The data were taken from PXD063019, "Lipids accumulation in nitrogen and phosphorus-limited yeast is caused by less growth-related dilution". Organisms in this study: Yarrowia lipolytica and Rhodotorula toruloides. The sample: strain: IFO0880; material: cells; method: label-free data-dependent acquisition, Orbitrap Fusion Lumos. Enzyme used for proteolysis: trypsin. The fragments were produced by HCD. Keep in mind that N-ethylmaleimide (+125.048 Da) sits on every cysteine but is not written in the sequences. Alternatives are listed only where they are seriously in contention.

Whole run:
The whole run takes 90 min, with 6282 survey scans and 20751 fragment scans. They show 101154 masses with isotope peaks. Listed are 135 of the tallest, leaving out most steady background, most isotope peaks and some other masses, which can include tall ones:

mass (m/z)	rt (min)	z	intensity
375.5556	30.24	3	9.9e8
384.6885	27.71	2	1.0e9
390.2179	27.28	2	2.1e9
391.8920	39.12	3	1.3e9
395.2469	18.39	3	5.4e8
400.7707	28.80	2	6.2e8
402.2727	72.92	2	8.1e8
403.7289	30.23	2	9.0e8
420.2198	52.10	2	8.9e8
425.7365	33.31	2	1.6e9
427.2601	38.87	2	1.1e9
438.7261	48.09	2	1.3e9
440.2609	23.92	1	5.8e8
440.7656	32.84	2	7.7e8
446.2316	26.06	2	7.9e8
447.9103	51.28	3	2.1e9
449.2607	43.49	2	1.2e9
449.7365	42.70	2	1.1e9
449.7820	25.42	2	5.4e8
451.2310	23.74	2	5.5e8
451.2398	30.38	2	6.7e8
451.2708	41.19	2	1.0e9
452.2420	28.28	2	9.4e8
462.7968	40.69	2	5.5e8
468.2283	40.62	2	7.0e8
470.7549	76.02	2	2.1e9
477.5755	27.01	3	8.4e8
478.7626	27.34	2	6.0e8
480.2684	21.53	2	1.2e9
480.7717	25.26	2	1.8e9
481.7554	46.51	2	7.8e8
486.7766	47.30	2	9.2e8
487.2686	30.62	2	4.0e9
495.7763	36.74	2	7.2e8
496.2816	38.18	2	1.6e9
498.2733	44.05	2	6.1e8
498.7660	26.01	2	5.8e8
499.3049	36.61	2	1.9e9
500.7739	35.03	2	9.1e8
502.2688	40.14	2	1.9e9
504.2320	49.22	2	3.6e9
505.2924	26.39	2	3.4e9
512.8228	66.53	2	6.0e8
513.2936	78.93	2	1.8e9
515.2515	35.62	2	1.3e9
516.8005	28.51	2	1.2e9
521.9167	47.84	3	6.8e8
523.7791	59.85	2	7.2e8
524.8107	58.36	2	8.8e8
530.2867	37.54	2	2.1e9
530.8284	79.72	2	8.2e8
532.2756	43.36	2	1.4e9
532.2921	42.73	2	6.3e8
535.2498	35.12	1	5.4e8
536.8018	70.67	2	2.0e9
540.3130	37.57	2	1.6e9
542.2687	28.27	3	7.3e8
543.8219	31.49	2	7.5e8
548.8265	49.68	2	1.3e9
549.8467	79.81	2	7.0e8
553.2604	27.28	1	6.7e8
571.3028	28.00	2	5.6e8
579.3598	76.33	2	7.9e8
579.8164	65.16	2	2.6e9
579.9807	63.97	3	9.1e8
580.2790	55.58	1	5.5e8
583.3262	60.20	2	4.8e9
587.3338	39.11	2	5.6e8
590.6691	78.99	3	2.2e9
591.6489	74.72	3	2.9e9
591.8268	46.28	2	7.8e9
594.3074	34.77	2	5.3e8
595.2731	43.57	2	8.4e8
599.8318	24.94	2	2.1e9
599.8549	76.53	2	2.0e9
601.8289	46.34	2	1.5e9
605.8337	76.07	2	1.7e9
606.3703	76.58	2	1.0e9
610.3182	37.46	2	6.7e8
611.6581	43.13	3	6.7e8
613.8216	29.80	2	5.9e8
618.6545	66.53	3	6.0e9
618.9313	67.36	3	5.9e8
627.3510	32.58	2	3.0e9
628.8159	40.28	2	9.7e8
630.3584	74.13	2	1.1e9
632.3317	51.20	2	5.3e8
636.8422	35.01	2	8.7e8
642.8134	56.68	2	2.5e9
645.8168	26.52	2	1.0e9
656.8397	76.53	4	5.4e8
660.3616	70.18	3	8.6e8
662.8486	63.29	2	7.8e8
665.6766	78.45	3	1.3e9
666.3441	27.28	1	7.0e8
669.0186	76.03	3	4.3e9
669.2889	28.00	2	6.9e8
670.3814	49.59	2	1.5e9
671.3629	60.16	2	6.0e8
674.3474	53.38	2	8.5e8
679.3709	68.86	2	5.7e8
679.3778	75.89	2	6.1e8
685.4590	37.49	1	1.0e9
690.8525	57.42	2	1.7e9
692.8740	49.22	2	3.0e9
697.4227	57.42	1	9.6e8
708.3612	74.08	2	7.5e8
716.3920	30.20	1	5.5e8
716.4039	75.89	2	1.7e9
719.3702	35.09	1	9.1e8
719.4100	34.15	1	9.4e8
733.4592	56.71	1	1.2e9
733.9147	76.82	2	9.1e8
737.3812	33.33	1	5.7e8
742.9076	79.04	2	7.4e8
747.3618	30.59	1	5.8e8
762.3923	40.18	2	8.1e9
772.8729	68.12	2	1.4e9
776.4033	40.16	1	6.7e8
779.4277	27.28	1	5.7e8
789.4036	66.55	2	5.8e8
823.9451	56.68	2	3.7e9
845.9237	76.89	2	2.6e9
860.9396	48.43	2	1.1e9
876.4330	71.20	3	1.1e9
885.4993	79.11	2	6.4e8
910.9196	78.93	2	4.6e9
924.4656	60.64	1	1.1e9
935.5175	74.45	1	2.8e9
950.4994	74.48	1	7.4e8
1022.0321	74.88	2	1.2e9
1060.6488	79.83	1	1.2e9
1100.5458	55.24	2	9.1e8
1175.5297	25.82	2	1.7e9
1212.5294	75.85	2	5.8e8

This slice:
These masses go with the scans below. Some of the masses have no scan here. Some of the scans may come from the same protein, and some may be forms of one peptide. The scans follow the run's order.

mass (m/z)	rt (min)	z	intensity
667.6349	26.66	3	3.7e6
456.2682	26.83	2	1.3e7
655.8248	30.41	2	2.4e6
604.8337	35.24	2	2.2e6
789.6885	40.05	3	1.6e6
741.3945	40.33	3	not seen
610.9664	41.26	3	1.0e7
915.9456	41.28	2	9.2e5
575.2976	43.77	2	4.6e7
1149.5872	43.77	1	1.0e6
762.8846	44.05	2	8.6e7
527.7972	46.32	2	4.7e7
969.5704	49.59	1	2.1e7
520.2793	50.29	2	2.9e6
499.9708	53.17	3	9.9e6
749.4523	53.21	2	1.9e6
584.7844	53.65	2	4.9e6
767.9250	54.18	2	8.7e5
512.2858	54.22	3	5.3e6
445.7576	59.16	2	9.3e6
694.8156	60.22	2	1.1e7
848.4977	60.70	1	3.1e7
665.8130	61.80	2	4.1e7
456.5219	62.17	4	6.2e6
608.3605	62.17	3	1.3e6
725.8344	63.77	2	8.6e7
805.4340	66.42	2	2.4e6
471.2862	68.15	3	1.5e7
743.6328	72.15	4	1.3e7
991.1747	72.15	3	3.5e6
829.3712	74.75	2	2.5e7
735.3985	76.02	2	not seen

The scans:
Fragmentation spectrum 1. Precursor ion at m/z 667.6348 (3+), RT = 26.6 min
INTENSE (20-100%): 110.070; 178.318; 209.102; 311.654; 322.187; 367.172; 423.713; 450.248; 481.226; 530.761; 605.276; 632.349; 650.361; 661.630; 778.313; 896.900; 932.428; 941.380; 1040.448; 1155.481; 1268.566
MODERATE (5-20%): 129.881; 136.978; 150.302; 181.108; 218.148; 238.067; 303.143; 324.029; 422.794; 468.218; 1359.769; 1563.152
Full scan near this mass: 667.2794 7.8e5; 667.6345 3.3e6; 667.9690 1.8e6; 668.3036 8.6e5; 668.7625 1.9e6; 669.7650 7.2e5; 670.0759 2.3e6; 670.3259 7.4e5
Sequence: HASTAHQLDVYSDDQDAK (confidence 0.99)
Explained peaks: 110.070 is H immonium, 181.108 is a2, 209.102 is b2, 218.148 is y2, 303.143 is b6 2+, 367.172 is b7 2+, 423.713 is b8 2+, 450.248 is internal AHQL, 468.218 is b5, 481.226 is b9 2+, 530.761 is b10 2+, 605.276 is b6, 661.630 is p-H2O 3+, 778.313 is y7, 896.900 is y16 2+, 932.428 is y17 2+, 941.380 is y8, 1040.448 is y9, 1155.481 is y10, 1268.566 is y11

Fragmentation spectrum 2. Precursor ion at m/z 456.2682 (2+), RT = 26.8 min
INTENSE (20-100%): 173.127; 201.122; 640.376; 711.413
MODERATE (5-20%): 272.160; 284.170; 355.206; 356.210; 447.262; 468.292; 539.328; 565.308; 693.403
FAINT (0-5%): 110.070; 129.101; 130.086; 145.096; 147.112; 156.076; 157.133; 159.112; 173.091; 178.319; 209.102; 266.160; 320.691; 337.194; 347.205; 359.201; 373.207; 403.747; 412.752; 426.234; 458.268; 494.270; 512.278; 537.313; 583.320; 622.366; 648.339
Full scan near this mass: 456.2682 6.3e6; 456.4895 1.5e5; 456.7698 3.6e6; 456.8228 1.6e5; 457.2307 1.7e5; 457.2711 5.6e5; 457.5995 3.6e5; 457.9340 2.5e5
Sequence: TVATIGPPR (confidence 0.70)
Explained peaks: 145.096 is internal AT-CO, 173.091 is internal AT, 173.127 is a2, 201.122 is b2, 272.160 is b3, 320.691 is y6 2+, 347.205 is y7-H2O 2+, 356.210 is y7 2+, 373.207 is b4, 447.262 is p-H2O 2+, 539.328 is y5, 693.403 is y7-H2O, 711.413 is y7

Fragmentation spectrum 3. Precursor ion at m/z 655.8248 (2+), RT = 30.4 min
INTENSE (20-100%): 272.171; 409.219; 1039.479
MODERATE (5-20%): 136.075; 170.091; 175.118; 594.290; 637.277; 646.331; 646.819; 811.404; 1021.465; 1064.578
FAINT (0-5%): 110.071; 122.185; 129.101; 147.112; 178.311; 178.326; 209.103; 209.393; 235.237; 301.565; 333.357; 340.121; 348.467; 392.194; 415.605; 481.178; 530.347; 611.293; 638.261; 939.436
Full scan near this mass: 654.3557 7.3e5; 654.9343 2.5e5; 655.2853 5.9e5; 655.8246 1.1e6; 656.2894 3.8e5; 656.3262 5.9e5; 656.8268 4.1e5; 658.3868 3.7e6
Sequence: unknown

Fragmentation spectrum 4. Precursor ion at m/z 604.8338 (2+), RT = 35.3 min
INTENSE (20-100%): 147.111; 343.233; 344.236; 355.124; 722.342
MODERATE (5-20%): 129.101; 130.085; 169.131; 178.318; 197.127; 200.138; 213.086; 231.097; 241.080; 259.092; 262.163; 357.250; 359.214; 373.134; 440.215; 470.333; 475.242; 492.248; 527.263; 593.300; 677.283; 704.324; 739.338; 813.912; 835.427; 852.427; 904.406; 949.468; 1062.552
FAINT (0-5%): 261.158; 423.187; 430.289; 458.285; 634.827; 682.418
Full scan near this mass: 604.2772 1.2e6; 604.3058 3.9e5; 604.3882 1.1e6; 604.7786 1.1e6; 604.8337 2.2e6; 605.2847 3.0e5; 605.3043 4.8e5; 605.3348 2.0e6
Sequence: PTGRDPDLPLK (confidence 0.99)
Explained peaks: 129.101 is y1-H2O, 130.085 is y1-NH3, 147.111 is y1, 357.250 is y3, 470.333 is y4, 475.242 is b9 2+, 527.263 is b5, 682.418 is y6, 739.338 is b7, 852.427 is b8, 949.468 is b9, 1062.552 is b10

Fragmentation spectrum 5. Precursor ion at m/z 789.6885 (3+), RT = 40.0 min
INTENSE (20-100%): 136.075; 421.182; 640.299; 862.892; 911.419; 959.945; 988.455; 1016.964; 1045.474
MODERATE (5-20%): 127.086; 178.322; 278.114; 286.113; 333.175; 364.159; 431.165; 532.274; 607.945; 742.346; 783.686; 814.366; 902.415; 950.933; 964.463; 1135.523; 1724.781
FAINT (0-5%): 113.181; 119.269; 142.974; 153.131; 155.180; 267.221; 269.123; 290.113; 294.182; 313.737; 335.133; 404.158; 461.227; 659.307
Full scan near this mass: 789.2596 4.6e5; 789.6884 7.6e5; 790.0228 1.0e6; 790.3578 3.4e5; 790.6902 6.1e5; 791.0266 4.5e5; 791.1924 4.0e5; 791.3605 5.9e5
Sequence: GGYGGGPPPSGPGGHGGGPGMFAQGEK (confidence 0.99)
Explained peaks: 136.075 is Y immonium, 269.123 is internal GGGP, 278.114 is b3, 333.175 is y3, 335.133 is b4, 431.165 is b6-H2O, 461.227 is y4, 532.274 is y5, 742.346 is y16 2+, 783.686 is p-H2O 3+, 814.366 is y18 2+, 862.892 is y19 2+, 902.415 is y20-H2O 2+, 911.419 is y20 2+, 950.933 is y21-H2O 2+, 959.945 is y21 2+, 964.463 is y9, 988.455 is y22 2+, 1016.964 is y23 2+, 1045.474 is y24 2+, 1135.523 is y12, 1724.781 is y19

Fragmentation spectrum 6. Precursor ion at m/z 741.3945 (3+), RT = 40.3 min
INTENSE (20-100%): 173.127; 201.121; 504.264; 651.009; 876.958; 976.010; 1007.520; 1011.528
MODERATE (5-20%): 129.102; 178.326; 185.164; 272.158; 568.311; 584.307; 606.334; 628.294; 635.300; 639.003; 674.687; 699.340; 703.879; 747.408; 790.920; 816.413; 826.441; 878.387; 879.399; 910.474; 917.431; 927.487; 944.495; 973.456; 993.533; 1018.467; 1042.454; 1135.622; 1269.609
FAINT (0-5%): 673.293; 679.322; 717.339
Sequence: SLAPTTASSTAVKPPASAPQSPR (confidence 0.99)
Explained peaks: 173.127 is a2, 201.121 is b2, 272.158 is b3, 504.264 is y10 2+, 568.311 is y11 2+, 584.307 is y5, 651.009 is y20 3+, 674.687 is y21 3+, 703.879 is y14 2+, 747.408 is y15 2+, 790.920 is y16 2+, 816.413 is b9, 826.441 is y17 2+, 876.958 is y18 2+, 910.474 is y9, 927.487 is y19 2+, 976.010 is b21 2+, 1007.520 is y10, 1011.528 is y21 2+, 1135.622 is y11

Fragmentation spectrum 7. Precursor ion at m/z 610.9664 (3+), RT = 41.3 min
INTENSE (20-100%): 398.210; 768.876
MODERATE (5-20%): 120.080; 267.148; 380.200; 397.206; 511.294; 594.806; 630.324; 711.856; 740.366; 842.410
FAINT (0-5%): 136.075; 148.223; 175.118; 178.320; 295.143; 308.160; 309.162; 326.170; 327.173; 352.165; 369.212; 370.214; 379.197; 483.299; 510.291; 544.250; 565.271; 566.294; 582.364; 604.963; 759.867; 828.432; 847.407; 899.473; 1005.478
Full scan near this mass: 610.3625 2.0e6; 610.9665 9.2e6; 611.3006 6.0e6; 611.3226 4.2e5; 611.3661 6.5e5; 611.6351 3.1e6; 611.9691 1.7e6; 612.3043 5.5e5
Sequence: FFGGYAGSQAGASEAVRR (confidence 0.90)
Explained peaks: 120.080 is F immonium, 136.075 is Y immonium, 175.118 is y1, 267.148 is a2, 295.143 is b2, 352.165 is b3, 566.294 is y11 2+, 594.806 is y12 2+, 604.963 is p-H2O 3+, 630.324 is y13 2+, 711.856 is y14 2+, 740.366 is y15 2+, 759.867 is y16-H2O 2+, 768.876 is y16 2+, 828.432 is y8-NH3, 842.410 is y17 2+, 899.473 is y9-NH3

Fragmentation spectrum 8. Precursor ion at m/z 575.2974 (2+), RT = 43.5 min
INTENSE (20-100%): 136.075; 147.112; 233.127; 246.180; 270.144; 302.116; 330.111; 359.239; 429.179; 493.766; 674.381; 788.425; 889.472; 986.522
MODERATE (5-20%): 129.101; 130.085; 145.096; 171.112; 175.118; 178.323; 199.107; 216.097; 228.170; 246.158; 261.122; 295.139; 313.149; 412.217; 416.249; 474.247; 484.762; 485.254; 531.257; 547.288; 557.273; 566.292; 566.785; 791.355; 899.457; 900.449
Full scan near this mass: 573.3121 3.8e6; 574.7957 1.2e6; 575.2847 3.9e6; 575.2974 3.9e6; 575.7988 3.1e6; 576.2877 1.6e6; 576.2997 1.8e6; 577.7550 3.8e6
Sequence: YPTNVTDIAR (confidence 0.99)
Explained peaks: 136.075 is Y immonium, 171.112 is internal PT-CO, 175.118 is y1, 199.107 is internal PT, 216.097 is internal TN, 233.127 is a2, 246.158 is y2, 261.122 is b2, 295.139 is internal PTN-H2O, 313.149 is internal PTN, 359.239 is y3, 412.217 is internal PTNV, 484.762 is y9-H2O 2+, 485.254 is y9-NH3 2+, 493.766 is y9 2+, 557.273 is b5-H2O, 566.292 is p-H2O 2+, 566.785 is p-NH3 2+, 674.381 is y6, 788.425 is y7, 791.355 is b7, 889.472 is y8, 986.522 is y9

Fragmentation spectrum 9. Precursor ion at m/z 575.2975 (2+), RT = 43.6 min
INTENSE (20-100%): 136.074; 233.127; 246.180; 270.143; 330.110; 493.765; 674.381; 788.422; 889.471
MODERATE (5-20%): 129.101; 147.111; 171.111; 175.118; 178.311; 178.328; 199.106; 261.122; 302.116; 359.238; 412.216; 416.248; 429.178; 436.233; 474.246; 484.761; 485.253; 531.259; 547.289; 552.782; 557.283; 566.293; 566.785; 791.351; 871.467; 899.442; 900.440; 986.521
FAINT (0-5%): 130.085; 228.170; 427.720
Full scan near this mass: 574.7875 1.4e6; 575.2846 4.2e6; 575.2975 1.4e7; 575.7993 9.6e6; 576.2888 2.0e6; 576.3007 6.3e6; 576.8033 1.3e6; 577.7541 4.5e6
Same precursor as scan 8 and at about the same time. The peaks in common include that scan's b7, y1, y3, y6, y7, y8, y9 and y9 2+.
Sequence: YPTNVTDIAR (confidence 0.99)
Explained peaks: 136.074 is Y immonium, 171.111 is internal PT-CO, 175.118 is y1, 199.106 is internal PT, 233.127 is a2, 261.122 is b2, 359.238 is y3, 412.216 is internal PTNV, 436.233 is y8-H2O 2+, 484.761 is y9-H2O 2+, 485.253 is y9-NH3 2+, 493.765 is y9 2+, 566.293 is p-H2O 2+, 566.785 is p-NH3 2+, 674.381 is y6, 788.422 is y7, 791.351 is b7, 871.467 is y8-H2O, 889.471 is y8, 986.521 is y9

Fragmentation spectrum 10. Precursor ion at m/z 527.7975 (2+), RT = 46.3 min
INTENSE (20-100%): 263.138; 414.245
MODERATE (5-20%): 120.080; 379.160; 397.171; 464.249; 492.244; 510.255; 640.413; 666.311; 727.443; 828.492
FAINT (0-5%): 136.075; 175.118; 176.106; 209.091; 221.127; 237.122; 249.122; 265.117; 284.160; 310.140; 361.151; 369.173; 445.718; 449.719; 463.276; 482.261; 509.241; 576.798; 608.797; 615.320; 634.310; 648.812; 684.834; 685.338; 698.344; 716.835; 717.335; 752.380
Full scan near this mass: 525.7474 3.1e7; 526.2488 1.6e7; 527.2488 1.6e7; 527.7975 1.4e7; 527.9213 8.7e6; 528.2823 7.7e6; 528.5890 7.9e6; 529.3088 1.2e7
Sequence: EPTSILPAAR (confidence 0.99)
Explained peaks: 175.118 is y1, 209.091 is b2-H2O, 310.140 is b3-H2O, 397.171 is b4-H2O, 414.245 is y4, 463.276 is y9 2+, 510.255 is b5-H2O, 640.413 is y6, 727.443 is y7, 828.492 is y8

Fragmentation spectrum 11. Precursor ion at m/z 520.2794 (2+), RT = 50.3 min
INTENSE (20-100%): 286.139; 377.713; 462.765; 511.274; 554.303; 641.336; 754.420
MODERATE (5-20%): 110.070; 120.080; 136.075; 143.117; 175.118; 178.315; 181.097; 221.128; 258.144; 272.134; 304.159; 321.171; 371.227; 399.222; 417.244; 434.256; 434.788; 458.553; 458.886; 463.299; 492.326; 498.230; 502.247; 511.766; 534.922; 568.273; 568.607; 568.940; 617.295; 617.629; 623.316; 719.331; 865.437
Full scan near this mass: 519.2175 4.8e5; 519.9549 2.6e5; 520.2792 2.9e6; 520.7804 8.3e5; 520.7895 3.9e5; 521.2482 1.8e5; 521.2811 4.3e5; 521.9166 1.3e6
Sequence: N[Deamidated]GLLSHIER (confidence 0.99)
Explained peaks: 110.070 is H immonium, 175.118 is y1, 258.144 is a3, 286.139 is b3, 304.159 is y2, 321.171 is y5 2+, 371.227 is a4, 377.713 is y6 2+, 399.222 is b4, 417.244 is y3, 434.256 is y7 2+, 462.765 is y8 2+, 511.274 is p-H2O 2+, 511.766 is p-NH3 2+, 554.303 is y4, 623.316 is b6, 641.336 is y5, 754.420 is y6, 865.437 is b8

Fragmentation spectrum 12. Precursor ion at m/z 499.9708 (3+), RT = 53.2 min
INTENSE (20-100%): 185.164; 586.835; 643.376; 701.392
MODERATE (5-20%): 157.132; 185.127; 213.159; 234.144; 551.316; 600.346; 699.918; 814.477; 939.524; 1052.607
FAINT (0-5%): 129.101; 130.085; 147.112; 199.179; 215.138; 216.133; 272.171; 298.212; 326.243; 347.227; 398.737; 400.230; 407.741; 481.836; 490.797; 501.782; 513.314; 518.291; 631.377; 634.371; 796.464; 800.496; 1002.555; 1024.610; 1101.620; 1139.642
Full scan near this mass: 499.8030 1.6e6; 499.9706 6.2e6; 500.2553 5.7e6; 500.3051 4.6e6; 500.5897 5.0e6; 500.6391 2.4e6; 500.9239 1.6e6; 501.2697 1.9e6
Sequence: VLLAVSDRPTVISK (confidence 0.99)
Explained peaks: 129.101 is y1-H2O, 130.085 is y1-NH3, 147.112 is y1, 157.132 is internal LA-CO, 185.127 is internal LA, 185.164 is a2, 213.159 is b2, 215.138 is y4-NH3 2+, 216.133 is y2-H2O, 234.144 is y2, 298.212 is internal LLA, 326.243 is b3, 347.227 is y3, 501.782 is y9 2+, 518.291 is b10-NH3 2+, 551.316 is y10 2+, 586.835 is y11 2+, 634.371 is y12-H2O 2+, 643.376 is y12 2+, 699.918 is y13 2+, 800.496 is y7, 1002.555 is y9, 1024.610 is a10, 1052.607 is b10, 1101.620 is y10

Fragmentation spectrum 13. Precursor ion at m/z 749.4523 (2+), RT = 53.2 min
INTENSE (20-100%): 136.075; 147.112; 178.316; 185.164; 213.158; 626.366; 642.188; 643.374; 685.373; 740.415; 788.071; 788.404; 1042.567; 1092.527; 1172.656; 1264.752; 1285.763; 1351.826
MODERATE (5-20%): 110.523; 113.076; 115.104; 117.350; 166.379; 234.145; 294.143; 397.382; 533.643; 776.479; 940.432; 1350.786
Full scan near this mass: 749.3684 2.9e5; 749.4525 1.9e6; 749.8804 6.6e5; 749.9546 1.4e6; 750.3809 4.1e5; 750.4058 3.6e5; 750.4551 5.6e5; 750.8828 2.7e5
Same neutral mass as scan 12, in a different charge state and at about the same time. Recurring here: scan 12's b2, y1, y2 and y12 2+.
Sequence: VLLAVSDRPTVISK (confidence 0.90)
Explained peaks: 147.112 is y1, 185.164 is a2, 213.158 is b2, 234.145 is y2, 643.374 is y12 2+, 1172.656 is y11, 1264.752 is b12

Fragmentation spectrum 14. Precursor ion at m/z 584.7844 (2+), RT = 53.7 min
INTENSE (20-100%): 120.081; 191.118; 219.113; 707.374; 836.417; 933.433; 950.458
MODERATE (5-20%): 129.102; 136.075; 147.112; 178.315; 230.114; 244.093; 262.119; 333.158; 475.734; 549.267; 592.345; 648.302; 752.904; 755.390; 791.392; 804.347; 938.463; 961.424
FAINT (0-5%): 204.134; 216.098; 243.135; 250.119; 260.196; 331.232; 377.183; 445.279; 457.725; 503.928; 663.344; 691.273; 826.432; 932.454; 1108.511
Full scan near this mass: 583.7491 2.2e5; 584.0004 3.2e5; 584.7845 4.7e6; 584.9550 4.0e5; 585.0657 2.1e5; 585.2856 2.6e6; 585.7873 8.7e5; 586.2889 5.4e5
Sequence: AFNEDFNALK (confidence 0.99)
Explained peaks: 120.081 is F immonium, 129.102 is y1-H2O, 147.112 is y1, 191.118 is a2, 216.098 is internal NE-CO, 219.113 is b2, 244.093 is internal NE, 260.196 is y2, 262.119 is internal FN, 331.232 is y3, 333.158 is b3, 445.279 is y4, 475.734 is y8 2+, 549.267 is y9 2+, 592.345 is y5, 707.374 is y6, 836.417 is y7, 932.454 is y8-H2O, 933.433 is y8-NH3, 950.458 is y8

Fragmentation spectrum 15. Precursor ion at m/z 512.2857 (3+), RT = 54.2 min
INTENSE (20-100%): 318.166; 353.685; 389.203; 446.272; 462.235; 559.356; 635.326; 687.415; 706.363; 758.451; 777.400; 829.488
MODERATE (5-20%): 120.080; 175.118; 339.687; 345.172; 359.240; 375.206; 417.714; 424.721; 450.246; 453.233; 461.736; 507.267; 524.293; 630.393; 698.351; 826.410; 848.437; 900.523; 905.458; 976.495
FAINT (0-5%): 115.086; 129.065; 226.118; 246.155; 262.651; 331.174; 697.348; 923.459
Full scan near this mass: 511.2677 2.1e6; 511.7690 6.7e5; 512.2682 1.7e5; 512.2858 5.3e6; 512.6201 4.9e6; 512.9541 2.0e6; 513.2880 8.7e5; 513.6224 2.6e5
Sequence: AHAGLGQAAAGALSLAR (confidence 0.99)
Explained peaks: 129.065 is internal AG, 175.118 is y1, 246.155 is y2, 318.166 is b7 2+, 345.172 is b8-NH3 2+, 353.685 is b8 2+, 359.240 is y3, 389.203 is b9 2+, 424.721 is b10 2+, 446.272 is y4, 450.246 is b5, 453.233 is b11 2+, 507.267 is b6, 559.356 is y5, 630.393 is y6, 635.326 is b7, 687.415 is y7, 706.363 is b8, 758.451 is y8, 777.400 is b9, 829.488 is y9, 848.437 is b10, 900.523 is y10, 905.458 is b11, 976.495 is b12

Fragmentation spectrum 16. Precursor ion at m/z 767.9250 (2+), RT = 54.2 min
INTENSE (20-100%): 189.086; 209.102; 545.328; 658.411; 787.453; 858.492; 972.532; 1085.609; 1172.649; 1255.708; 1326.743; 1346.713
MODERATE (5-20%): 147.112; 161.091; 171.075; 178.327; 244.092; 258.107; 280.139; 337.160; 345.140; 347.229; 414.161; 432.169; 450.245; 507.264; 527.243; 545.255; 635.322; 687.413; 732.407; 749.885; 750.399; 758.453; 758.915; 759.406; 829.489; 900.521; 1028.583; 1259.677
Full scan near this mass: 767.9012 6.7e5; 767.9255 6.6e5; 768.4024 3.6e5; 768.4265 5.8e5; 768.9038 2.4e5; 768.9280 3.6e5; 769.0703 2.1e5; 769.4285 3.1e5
Same neutral mass as scan 15, in a different charge state and at about the same time. Shared peaks include scan 15's b5, b6, b7, y7, y8, y9 and y10.
Sequence: AHAGLGQAAAGALSLAR (confidence 0.99)
Explained peaks: 209.102 is b2, 280.139 is b3, 337.160 is b4, 450.245 is b5, 507.264 is b6, 635.322 is b7, 687.413 is y7, 732.407 is y16 2+, 758.453 is y8, 758.915 is p-H2O 2+, 759.406 is p-NH3 2+, 829.489 is y9, 900.521 is y10, 1028.583 is y11, 1085.609 is y12, 1255.708 is y14, 1326.743 is y15
Probable co-eluting peptide: TSSSSLNAELPTSIK (2+), giving 147.112 is y1, 189.086 is b2, 347.229 is y3, 545.328 is y5, 658.411 is y6, 787.453 is y7, 858.492 is y8, 972.532 is y9, 1172.649 is y11, 1259.677 is y12, 1346.713 is y13

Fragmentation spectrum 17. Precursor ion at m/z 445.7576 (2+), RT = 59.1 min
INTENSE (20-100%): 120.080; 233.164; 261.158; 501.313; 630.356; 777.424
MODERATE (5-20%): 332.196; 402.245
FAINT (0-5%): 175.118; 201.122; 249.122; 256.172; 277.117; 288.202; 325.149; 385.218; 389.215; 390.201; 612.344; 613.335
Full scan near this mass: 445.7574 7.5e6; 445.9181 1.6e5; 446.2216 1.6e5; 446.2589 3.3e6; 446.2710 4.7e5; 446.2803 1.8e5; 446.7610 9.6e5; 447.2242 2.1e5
Sequence: LFEVNLR (confidence 0.99)
Explained peaks: 120.080 is F immonium, 175.118 is y1, 233.164 is a2, 249.122 is internal FE-CO, 261.158 is b2, 277.117 is internal FE, 288.202 is y2, 385.218 is y3-NH3, 389.215 is y6 2+, 390.201 is b3, 402.245 is y3, 501.313 is y4, 612.344 is y5-H2O, 613.335 is y5-NH3, 630.356 is y5, 777.424 is y6

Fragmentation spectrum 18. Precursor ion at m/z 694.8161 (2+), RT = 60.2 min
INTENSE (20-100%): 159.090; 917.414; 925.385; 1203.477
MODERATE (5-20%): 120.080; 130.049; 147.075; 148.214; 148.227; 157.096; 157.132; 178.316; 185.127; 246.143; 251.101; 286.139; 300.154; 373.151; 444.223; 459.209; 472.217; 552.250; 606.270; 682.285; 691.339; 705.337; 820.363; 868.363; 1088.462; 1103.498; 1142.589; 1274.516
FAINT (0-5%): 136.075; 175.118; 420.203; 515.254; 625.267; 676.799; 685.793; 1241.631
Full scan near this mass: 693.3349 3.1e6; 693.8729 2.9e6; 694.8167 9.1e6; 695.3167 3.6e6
Sequence: VGEWPDVADMNR (confidence 0.99)
Explained peaks: 157.096 is b2, 159.090 is W immonium, 175.118 is y1, 286.139 is b3, 373.151 is internal GEW, 420.203 is y3, 444.223 is a4, 459.209 is y8 2+, 472.217 is b4, 552.250 is y9 2+, 606.270 is y5, 705.337 is y6, 820.363 is y7, 917.414 is y8, 1103.498 is y9

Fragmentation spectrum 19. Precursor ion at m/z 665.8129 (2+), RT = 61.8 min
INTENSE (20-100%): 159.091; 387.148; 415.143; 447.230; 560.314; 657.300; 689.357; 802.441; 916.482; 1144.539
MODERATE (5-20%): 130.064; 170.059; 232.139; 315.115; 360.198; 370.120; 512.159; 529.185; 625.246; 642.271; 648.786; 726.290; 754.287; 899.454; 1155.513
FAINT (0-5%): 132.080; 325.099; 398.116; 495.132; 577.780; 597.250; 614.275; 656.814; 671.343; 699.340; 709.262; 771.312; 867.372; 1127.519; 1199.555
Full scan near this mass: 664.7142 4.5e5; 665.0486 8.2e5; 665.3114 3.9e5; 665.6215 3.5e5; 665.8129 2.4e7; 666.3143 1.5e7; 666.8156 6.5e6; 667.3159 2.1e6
Sequence: WCNLEISQGR (confidence 0.99)
Explained peaks: 159.091 is W immonium, 232.139 is y2, 360.198 is y3, 387.148 is a2, 415.143 is b2, 447.230 is y4, 512.159 is b3-NH3, 529.185 is b3, 560.314 is y5, 614.275 is a4, 625.246 is b4-NH3, 642.271 is b4, 657.300 is p-NH3 2+, 671.343 is y6-H2O, 689.357 is y6, 754.287 is b5-NH3, 771.312 is b5, 802.441 is y7, 867.372 is b6-NH3, 899.454 is y8-NH3, 916.482 is y8, 1127.519 is y9-NH3, 1144.539 is y9

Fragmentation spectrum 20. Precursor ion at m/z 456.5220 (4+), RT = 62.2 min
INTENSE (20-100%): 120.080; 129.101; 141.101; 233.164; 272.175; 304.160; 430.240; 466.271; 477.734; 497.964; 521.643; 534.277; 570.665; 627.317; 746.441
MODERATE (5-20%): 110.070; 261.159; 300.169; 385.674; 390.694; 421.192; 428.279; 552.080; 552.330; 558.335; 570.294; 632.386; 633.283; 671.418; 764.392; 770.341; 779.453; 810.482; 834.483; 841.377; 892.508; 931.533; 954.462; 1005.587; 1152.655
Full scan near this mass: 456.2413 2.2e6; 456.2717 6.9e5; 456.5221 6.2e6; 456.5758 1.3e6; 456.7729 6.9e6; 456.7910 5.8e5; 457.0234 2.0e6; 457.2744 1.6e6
Sequence: LFAPRPPLPYLKPTGR (confidence 0.99)
Explained peaks: 120.080 is F immonium, 233.164 is a2, 261.159 is b2, 430.240 is y4, 466.271 is y8 2+, 497.964 is y13 3+, 521.643 is y14 3+, 558.335 is y5, 570.665 is y15 3+, 671.418 is y6, 746.441 is y13 2+, 779.453 is b7, 834.483 is y7, 931.533 is y8, 1152.655 is b10

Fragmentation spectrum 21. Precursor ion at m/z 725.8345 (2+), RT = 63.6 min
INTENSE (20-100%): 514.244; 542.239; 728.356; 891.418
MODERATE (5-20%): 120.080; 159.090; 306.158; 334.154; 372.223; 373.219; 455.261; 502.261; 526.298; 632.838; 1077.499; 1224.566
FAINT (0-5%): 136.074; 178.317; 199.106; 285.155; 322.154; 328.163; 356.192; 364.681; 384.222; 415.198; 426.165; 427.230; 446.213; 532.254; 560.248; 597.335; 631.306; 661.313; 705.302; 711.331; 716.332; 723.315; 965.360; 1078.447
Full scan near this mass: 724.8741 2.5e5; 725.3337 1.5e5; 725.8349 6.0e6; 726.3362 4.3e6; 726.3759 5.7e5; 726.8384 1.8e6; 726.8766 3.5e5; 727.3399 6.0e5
Sequence: EPFWYPEEPTR (confidence 0.99)
Explained peaks: 120.080 is F immonium, 136.074 is Y immonium, 159.090 is W immonium, 199.106 is a2, 306.158 is internal FW-CO, 334.154 is internal FW, 356.192 is y3-NH3, 364.681 is y6 2+, 373.219 is y3, 446.213 is y7 2+, 502.261 is y4, 532.254 is a4, 542.239 is b4-H2O, 560.248 is b4, 631.306 is y5, 661.313 is y10 2+, 705.302 is b5-H2O, 711.331 is y6-NH3, 723.315 is b5, 728.356 is y6, 891.418 is y7, 1077.499 is y8, 1078.447 is b8, 1224.566 is y9

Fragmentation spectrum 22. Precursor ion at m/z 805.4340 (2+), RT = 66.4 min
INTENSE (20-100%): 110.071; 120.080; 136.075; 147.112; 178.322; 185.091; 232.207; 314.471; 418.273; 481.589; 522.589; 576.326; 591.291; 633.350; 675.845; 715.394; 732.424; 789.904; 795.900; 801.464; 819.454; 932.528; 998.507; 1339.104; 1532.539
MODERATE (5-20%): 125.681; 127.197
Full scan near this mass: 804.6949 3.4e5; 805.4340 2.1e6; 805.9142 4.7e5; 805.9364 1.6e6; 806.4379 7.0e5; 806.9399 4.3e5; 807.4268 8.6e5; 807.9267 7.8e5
Sequence: TTSSTSLLSVGSALSAK (confidence 0.90)
Explained peaks: 147.112 is y1, 185.091 is b2-H2O, 418.273 is y4, 576.326 is y6, 633.350 is y7, 715.394 is y8-NH3, 732.424 is y8, 819.454 is y9, 932.528 is y10

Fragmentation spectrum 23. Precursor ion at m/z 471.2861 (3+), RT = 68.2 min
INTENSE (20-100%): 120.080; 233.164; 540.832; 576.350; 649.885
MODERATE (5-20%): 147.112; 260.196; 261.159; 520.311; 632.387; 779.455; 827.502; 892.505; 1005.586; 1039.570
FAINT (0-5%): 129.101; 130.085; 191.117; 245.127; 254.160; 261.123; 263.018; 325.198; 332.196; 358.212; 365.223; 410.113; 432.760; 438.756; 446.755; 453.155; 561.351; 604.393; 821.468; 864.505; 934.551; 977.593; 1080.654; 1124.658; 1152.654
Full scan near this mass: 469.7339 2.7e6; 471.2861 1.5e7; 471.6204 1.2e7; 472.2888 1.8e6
Compared with scan 20, the neutral mass is about 411.22 Da lighter. The peaks in common include scan 20's b2, b7 and b10. Moved by the same mass, divided by the ion's charge: scan 20's y5 to 147.112 (y1 here), y6 to 260.196 (y2 here), y8 to 520.311 (y4 here), y13 2+ to 540.832 (y9 2+ here).
Sequence: LFAPRPPLPYLK (confidence 0.99)
Explained peaks: 120.080 is F immonium, 129.101 is y1-H2O, 130.085 is y1-NH3, 147.112 is y1, 233.164 is a2, 254.160 is internal PR, 260.196 is y2, 261.123 is internal PY, 261.159 is b2, 325.198 is internal APR, 332.196 is b3, 520.311 is y4, 540.832 is y9 2+, 561.351 is internal PRPPL, 576.350 is y10 2+, 649.885 is y11 2+, 779.455 is b7, 827.502 is y7, 1080.654 is y9, 1124.658 is a10, 1152.654 is b10

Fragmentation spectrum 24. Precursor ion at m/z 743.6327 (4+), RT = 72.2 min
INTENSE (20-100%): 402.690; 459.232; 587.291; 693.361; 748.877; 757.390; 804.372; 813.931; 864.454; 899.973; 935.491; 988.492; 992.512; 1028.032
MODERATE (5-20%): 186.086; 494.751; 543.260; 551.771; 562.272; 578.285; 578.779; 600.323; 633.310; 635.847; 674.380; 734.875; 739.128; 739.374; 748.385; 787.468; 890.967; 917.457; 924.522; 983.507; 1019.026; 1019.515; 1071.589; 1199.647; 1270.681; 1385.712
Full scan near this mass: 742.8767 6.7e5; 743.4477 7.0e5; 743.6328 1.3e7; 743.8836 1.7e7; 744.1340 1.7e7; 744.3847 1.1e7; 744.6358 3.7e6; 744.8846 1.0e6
Sequence: HPQQAAGNLANAATLQDAGAFHLGELVTR (confidence 0.99)
Explained peaks: 186.086 is internal AN, 402.690 is b8 2+, 459.232 is b9 2+, 494.751 is b10 2+, 543.260 is b11-NH3 2+, 551.771 is b11 2+, 562.272 is b5, 578.285 is b12-H2O 2+, 578.779 is b12-NH3 2+, 587.291 is b12 2+, 600.323 is y11 2+, 633.310 is b6, 635.847 is y12 2+, 674.380 is y6, 693.361 is y13 2+, 739.128 is p-H2O 4+, 739.374 is p-NH3 4+, 748.385 is y14-H2O 2+, 748.877 is y14-NH3 2+, 757.390 is y14 2+, 787.468 is y7, 804.372 is b8, 813.931 is y15 2+, 864.454 is y16 2+, 890.967 is y17-H2O 2+, 899.973 is y17 2+, 917.457 is b9, 924.522 is y8, 935.491 is y18 2+, 983.507 is y19-H2O 2+, 988.492 is b10, 992.512 is y19 2+, 1019.026 is y20-H2O 2+, 1019.515 is y20-NH3 2+, 1028.032 is y20 2+, 1071.589 is y9, 1199.647 is y11, 1270.681 is y12, 1385.712 is y13

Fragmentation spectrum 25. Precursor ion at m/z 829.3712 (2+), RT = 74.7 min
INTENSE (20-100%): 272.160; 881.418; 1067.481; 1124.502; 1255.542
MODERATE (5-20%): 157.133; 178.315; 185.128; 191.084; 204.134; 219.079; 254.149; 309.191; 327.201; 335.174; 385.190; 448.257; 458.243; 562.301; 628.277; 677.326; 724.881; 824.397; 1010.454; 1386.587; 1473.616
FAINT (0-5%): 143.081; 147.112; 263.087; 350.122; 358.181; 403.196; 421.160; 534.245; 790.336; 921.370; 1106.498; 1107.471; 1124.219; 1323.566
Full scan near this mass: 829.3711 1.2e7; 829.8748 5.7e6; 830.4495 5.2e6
Sequence: ALSMMGGEGFDNLMGK (confidence 0.99)
Explained peaks: 147.112 is y1, 157.133 is a2, 185.128 is b2, 191.084 is internal SM-CO, 204.134 is y2, 219.079 is internal SM, 254.149 is b3-H2O, 263.087 is internal MM, 272.160 is b3, 335.174 is y3, 350.122 is internal SMM, 385.190 is b4-H2O, 403.196 is b4, 448.257 is y4, 534.245 is b5, 562.301 is y5, 628.277 is y12 2+, 677.326 is y6, 824.397 is y7, 881.418 is y8, 1010.454 is y9, 1067.481 is y10, 1106.498 is y11-H2O, 1107.471 is y11-NH3, 1124.502 is y11, 1255.542 is y12, 1323.566 is b13, 1386.587 is y13, 1473.616 is y14

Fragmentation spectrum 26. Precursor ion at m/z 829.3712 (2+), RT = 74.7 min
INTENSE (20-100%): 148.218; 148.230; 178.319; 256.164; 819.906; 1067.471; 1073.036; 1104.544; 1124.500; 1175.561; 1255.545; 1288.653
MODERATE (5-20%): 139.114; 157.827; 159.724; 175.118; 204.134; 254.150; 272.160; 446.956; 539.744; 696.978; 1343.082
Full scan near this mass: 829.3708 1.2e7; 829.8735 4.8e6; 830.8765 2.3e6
The same precursor as scan 25 and at about the same time. Recurring here: that scan's b3, y2, y10, y11 and y12.
Sequence: ALSMMGGEGFDNLMGK (confidence 0.90)
Explained peaks: 204.134 is y2, 254.150 is b3-H2O, 272.160 is b3, 1067.471 is y10, 1124.500 is y11, 1255.545 is y12

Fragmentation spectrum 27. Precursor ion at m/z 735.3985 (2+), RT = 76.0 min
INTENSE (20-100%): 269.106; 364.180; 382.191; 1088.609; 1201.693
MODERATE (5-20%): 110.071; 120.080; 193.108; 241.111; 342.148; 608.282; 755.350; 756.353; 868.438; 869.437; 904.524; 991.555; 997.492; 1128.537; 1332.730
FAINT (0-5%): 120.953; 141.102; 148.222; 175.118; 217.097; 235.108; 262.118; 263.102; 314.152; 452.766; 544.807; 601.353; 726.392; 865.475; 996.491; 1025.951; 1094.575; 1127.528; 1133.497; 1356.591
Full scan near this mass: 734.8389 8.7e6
Sequence: HMLPSPITSIFAR (confidence 0.99)
Explained peaks: 110.071 is H immonium, 120.080 is F immonium, 175.118 is y1, 241.111 is a2, 269.106 is b2, 364.180 is b3-H2O, 382.191 is b3, 452.766 is y8 2+, 544.807 is y10 2+, 601.353 is y11 2+, 726.392 is p-H2O 2+, 904.524 is y8, 991.555 is y9, 1088.609 is y10, 1201.693 is y11, 1332.730 is y12
Probable co-eluting peptide: ICMQLFMNTSR (2+), giving 342.148 is b2, 608.282 is y5, 755.350 is y6, 868.438 is y7, 996.491 is y8, 1127.528 is y9

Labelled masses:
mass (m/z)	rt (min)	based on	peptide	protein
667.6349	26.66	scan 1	HASTAHQLDVYSDDQDAK	NAD(P)-binding protein (A0A2T0A9T5)
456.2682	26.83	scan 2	TVATIGPPR (uncertain)	Amidohydrolase 3 domain-containing protein (A0A2T0A9L7), if the peptide is right
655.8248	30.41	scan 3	unknown	-
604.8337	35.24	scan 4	PTGRDPDLPLK	U1 small nuclear ribonucleoprotein 70 kDa (A0A0K3CR10)
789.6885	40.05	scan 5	GGYGGGPPPSGPGGHGGGPGMFAQGEK	U1 small nuclear ribonucleoprotein 70 kDa (A0A0K3CR10)
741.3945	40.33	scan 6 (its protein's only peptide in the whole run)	SLAPTTASSTAVKPPASAPQSPR	Vacuolar protein sorting-associated protein 51 homolog (A0A2T0AGC1) (rests on one peptide)
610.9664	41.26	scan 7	FFGGYAGSQAGASEAVRR	Cell polarity protein (A0A0K3CK10)
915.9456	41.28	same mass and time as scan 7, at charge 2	FFGGYAGSQAGASEAVRR	Cell polarity protein (A0A0K3CK10)
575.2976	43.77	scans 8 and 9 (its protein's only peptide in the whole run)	YPTNVTDIAR	BY PROTMAP: gi|472584877|gb|EMS22452.1| dTDP-4-dehydrorhamnose reductase [Rhodosporidium toruloides NP11] gi|647400988|emb|CDR46904.1| RHTO0S13e03136g1_1 [Rhodosporidium toruloides] (A0A0K3CSJ7) (rests on one peptide)
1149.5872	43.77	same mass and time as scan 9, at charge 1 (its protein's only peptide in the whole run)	YPTNVTDIAR	BY PROTMAP: gi|472584877|gb|EMS22452.1| dTDP-4-dehydrorhamnose reductase [Rhodosporidium toruloides NP11] gi|647400988|emb|CDR46904.1| RHTO0S13e03136g1_1 [Rhodosporidium toruloides] (A0A0K3CSJ7) (rests on one peptide)
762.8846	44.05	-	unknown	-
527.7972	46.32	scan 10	EPTSILPAAR	Cell polarity protein (A0A0K3CK10)
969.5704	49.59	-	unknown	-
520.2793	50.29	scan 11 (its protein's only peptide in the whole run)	N[Deamidated]GLLSHIER	BY PROTMAP: gi|472583055|gb|EMS20717.1| GTPase activating protein [Rhodosporidium toruloides NP11] gi|647396609|emb|CDR39048.1| RHTO0S04e00122g1_1 [Rhodosporidium toruloides] (A0A0K3CJN3) (rests on one peptide)
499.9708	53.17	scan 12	VLLAVSDRPTVISK	DNA damage-binding protein 1 (A0A2S9ZYH5)
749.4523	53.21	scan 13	VLLAVSDRPTVISK	DNA damage-binding protein 1 (A0A2S9ZYH5)
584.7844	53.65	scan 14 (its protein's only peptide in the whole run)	AFNEDFNALK	BY PROTMAP: gi|472588567|gb|EMS26039.1| BRCT domain containing protein [Rhodosporidium toruloides NP11] gi|647396356|emb|CDR38465.1| RHTO0S03e09802g1_1 [Rhodosporidium toruloides] (A0A0K3CBT7) (rests on one peptide)
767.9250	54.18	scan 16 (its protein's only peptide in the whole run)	AHAGLGQAAAGALSLAR	RHTO0S19e00804g1_1 (A0A061BKY9) (rests on one peptide)
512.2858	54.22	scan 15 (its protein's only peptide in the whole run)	AHAGLGQAAAGALSLAR	RHTO0S19e00804g1_1 (A0A061BKY9) (rests on one peptide)
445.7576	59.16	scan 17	LFEVNLR	DNA damage-binding protein 1 (A0A2S9ZYH5)
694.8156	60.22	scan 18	VGEWPDVADMNR	Amidohydrolase 3 domain-containing protein (A0A2T0A9L7)
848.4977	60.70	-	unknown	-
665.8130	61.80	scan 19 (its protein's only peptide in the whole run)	WCNLEISQGR	BY PROTMAP: gi|472587357|gb|EMS24856.1| phosphoglycerate mutase [Rhodosporidium toruloides NP11] gi|647401286|emb|CDR47414.1| RHTO0S14e03422g1_1 [Rhodosporidium toruloides] (A0A0K3CEI9) (rests on one peptide)
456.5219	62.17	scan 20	LFAPRPPLPYLKPTGR	U1 small nuclear ribonucleoprotein 70 kDa (A0A0K3CR10)
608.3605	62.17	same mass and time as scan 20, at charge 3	LFAPRPPLPYLKPTGR	U1 small nuclear ribonucleoprotein 70 kDa (A0A0K3CR10)
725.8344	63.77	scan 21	EPFWYPEEPTR	FGENESH: predicted gene_2.406 protein (A0A0K3CDY1)
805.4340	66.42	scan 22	TTSSTSLLSVGSALSAK	FGENESH: predicted gene_2.406 protein (A0A0K3CDY1)
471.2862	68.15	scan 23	LFAPRPPLPYLK	U1 small nuclear ribonucleoprotein 70 kDa (A0A0K3CR10)
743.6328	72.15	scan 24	HPQQAAGNLANAATLQDAGAFHLGELVTR	DNA damage-binding protein 1 (A0A2S9ZYH5)
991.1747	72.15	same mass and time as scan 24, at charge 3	HPQQAAGNLANAATLQDAGAFHLGELVTR	DNA damage-binding protein 1 (A0A2S9ZYH5)
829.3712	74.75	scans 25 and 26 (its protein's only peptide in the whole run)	ALSMMGGEGFDNLMGK	Uncharacterized protein (A0A0K3CNK1) (rests on one peptide)
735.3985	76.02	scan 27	HMLPSPITSIFAR	NAD(P)-binding protein (A0A2T0A9T5)

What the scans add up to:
- Scans 1 and 27: 2 peptides of NAD(P)-binding protein (AAT19DRAFT_13774, A0A2T0A9T5). These scans cover residues 54-71 and 211-223 of its 379 residues.
- Scans 4, 5, 20 and 23: 4 peptides of U1 small nuclear ribonucleoprotein 70 kDa (FGENESH: predicted gene_15.42, A0A0K3CR10). These scans cover residues 14-36 and 401-427 of its 475 residues.
- Scans 7 and 10: 2 peptides of Cell polarity protein (FGENESH: predicted gene_9.219, A0A0K3CK10). These scans cover residues 383-400 and 609-618 of its 1111 residues.
- Scans 12, 13, 17 and 24: 3 peptides of DNA damage-binding protein 1 (AAT19DRAFT_10951, A0A2S9ZYH5). These scans cover residues 317-323, 688-701 and 992-1020 of its 1149 residues.
- Scans 21 and 22: 2 peptides of FGENESH: predicted gene_2.406 protein (FGENESH: predicted gene_2.406, A0A0K3CDY1). These scans cover residues 209-219 and 921-937 of its 1773 residues.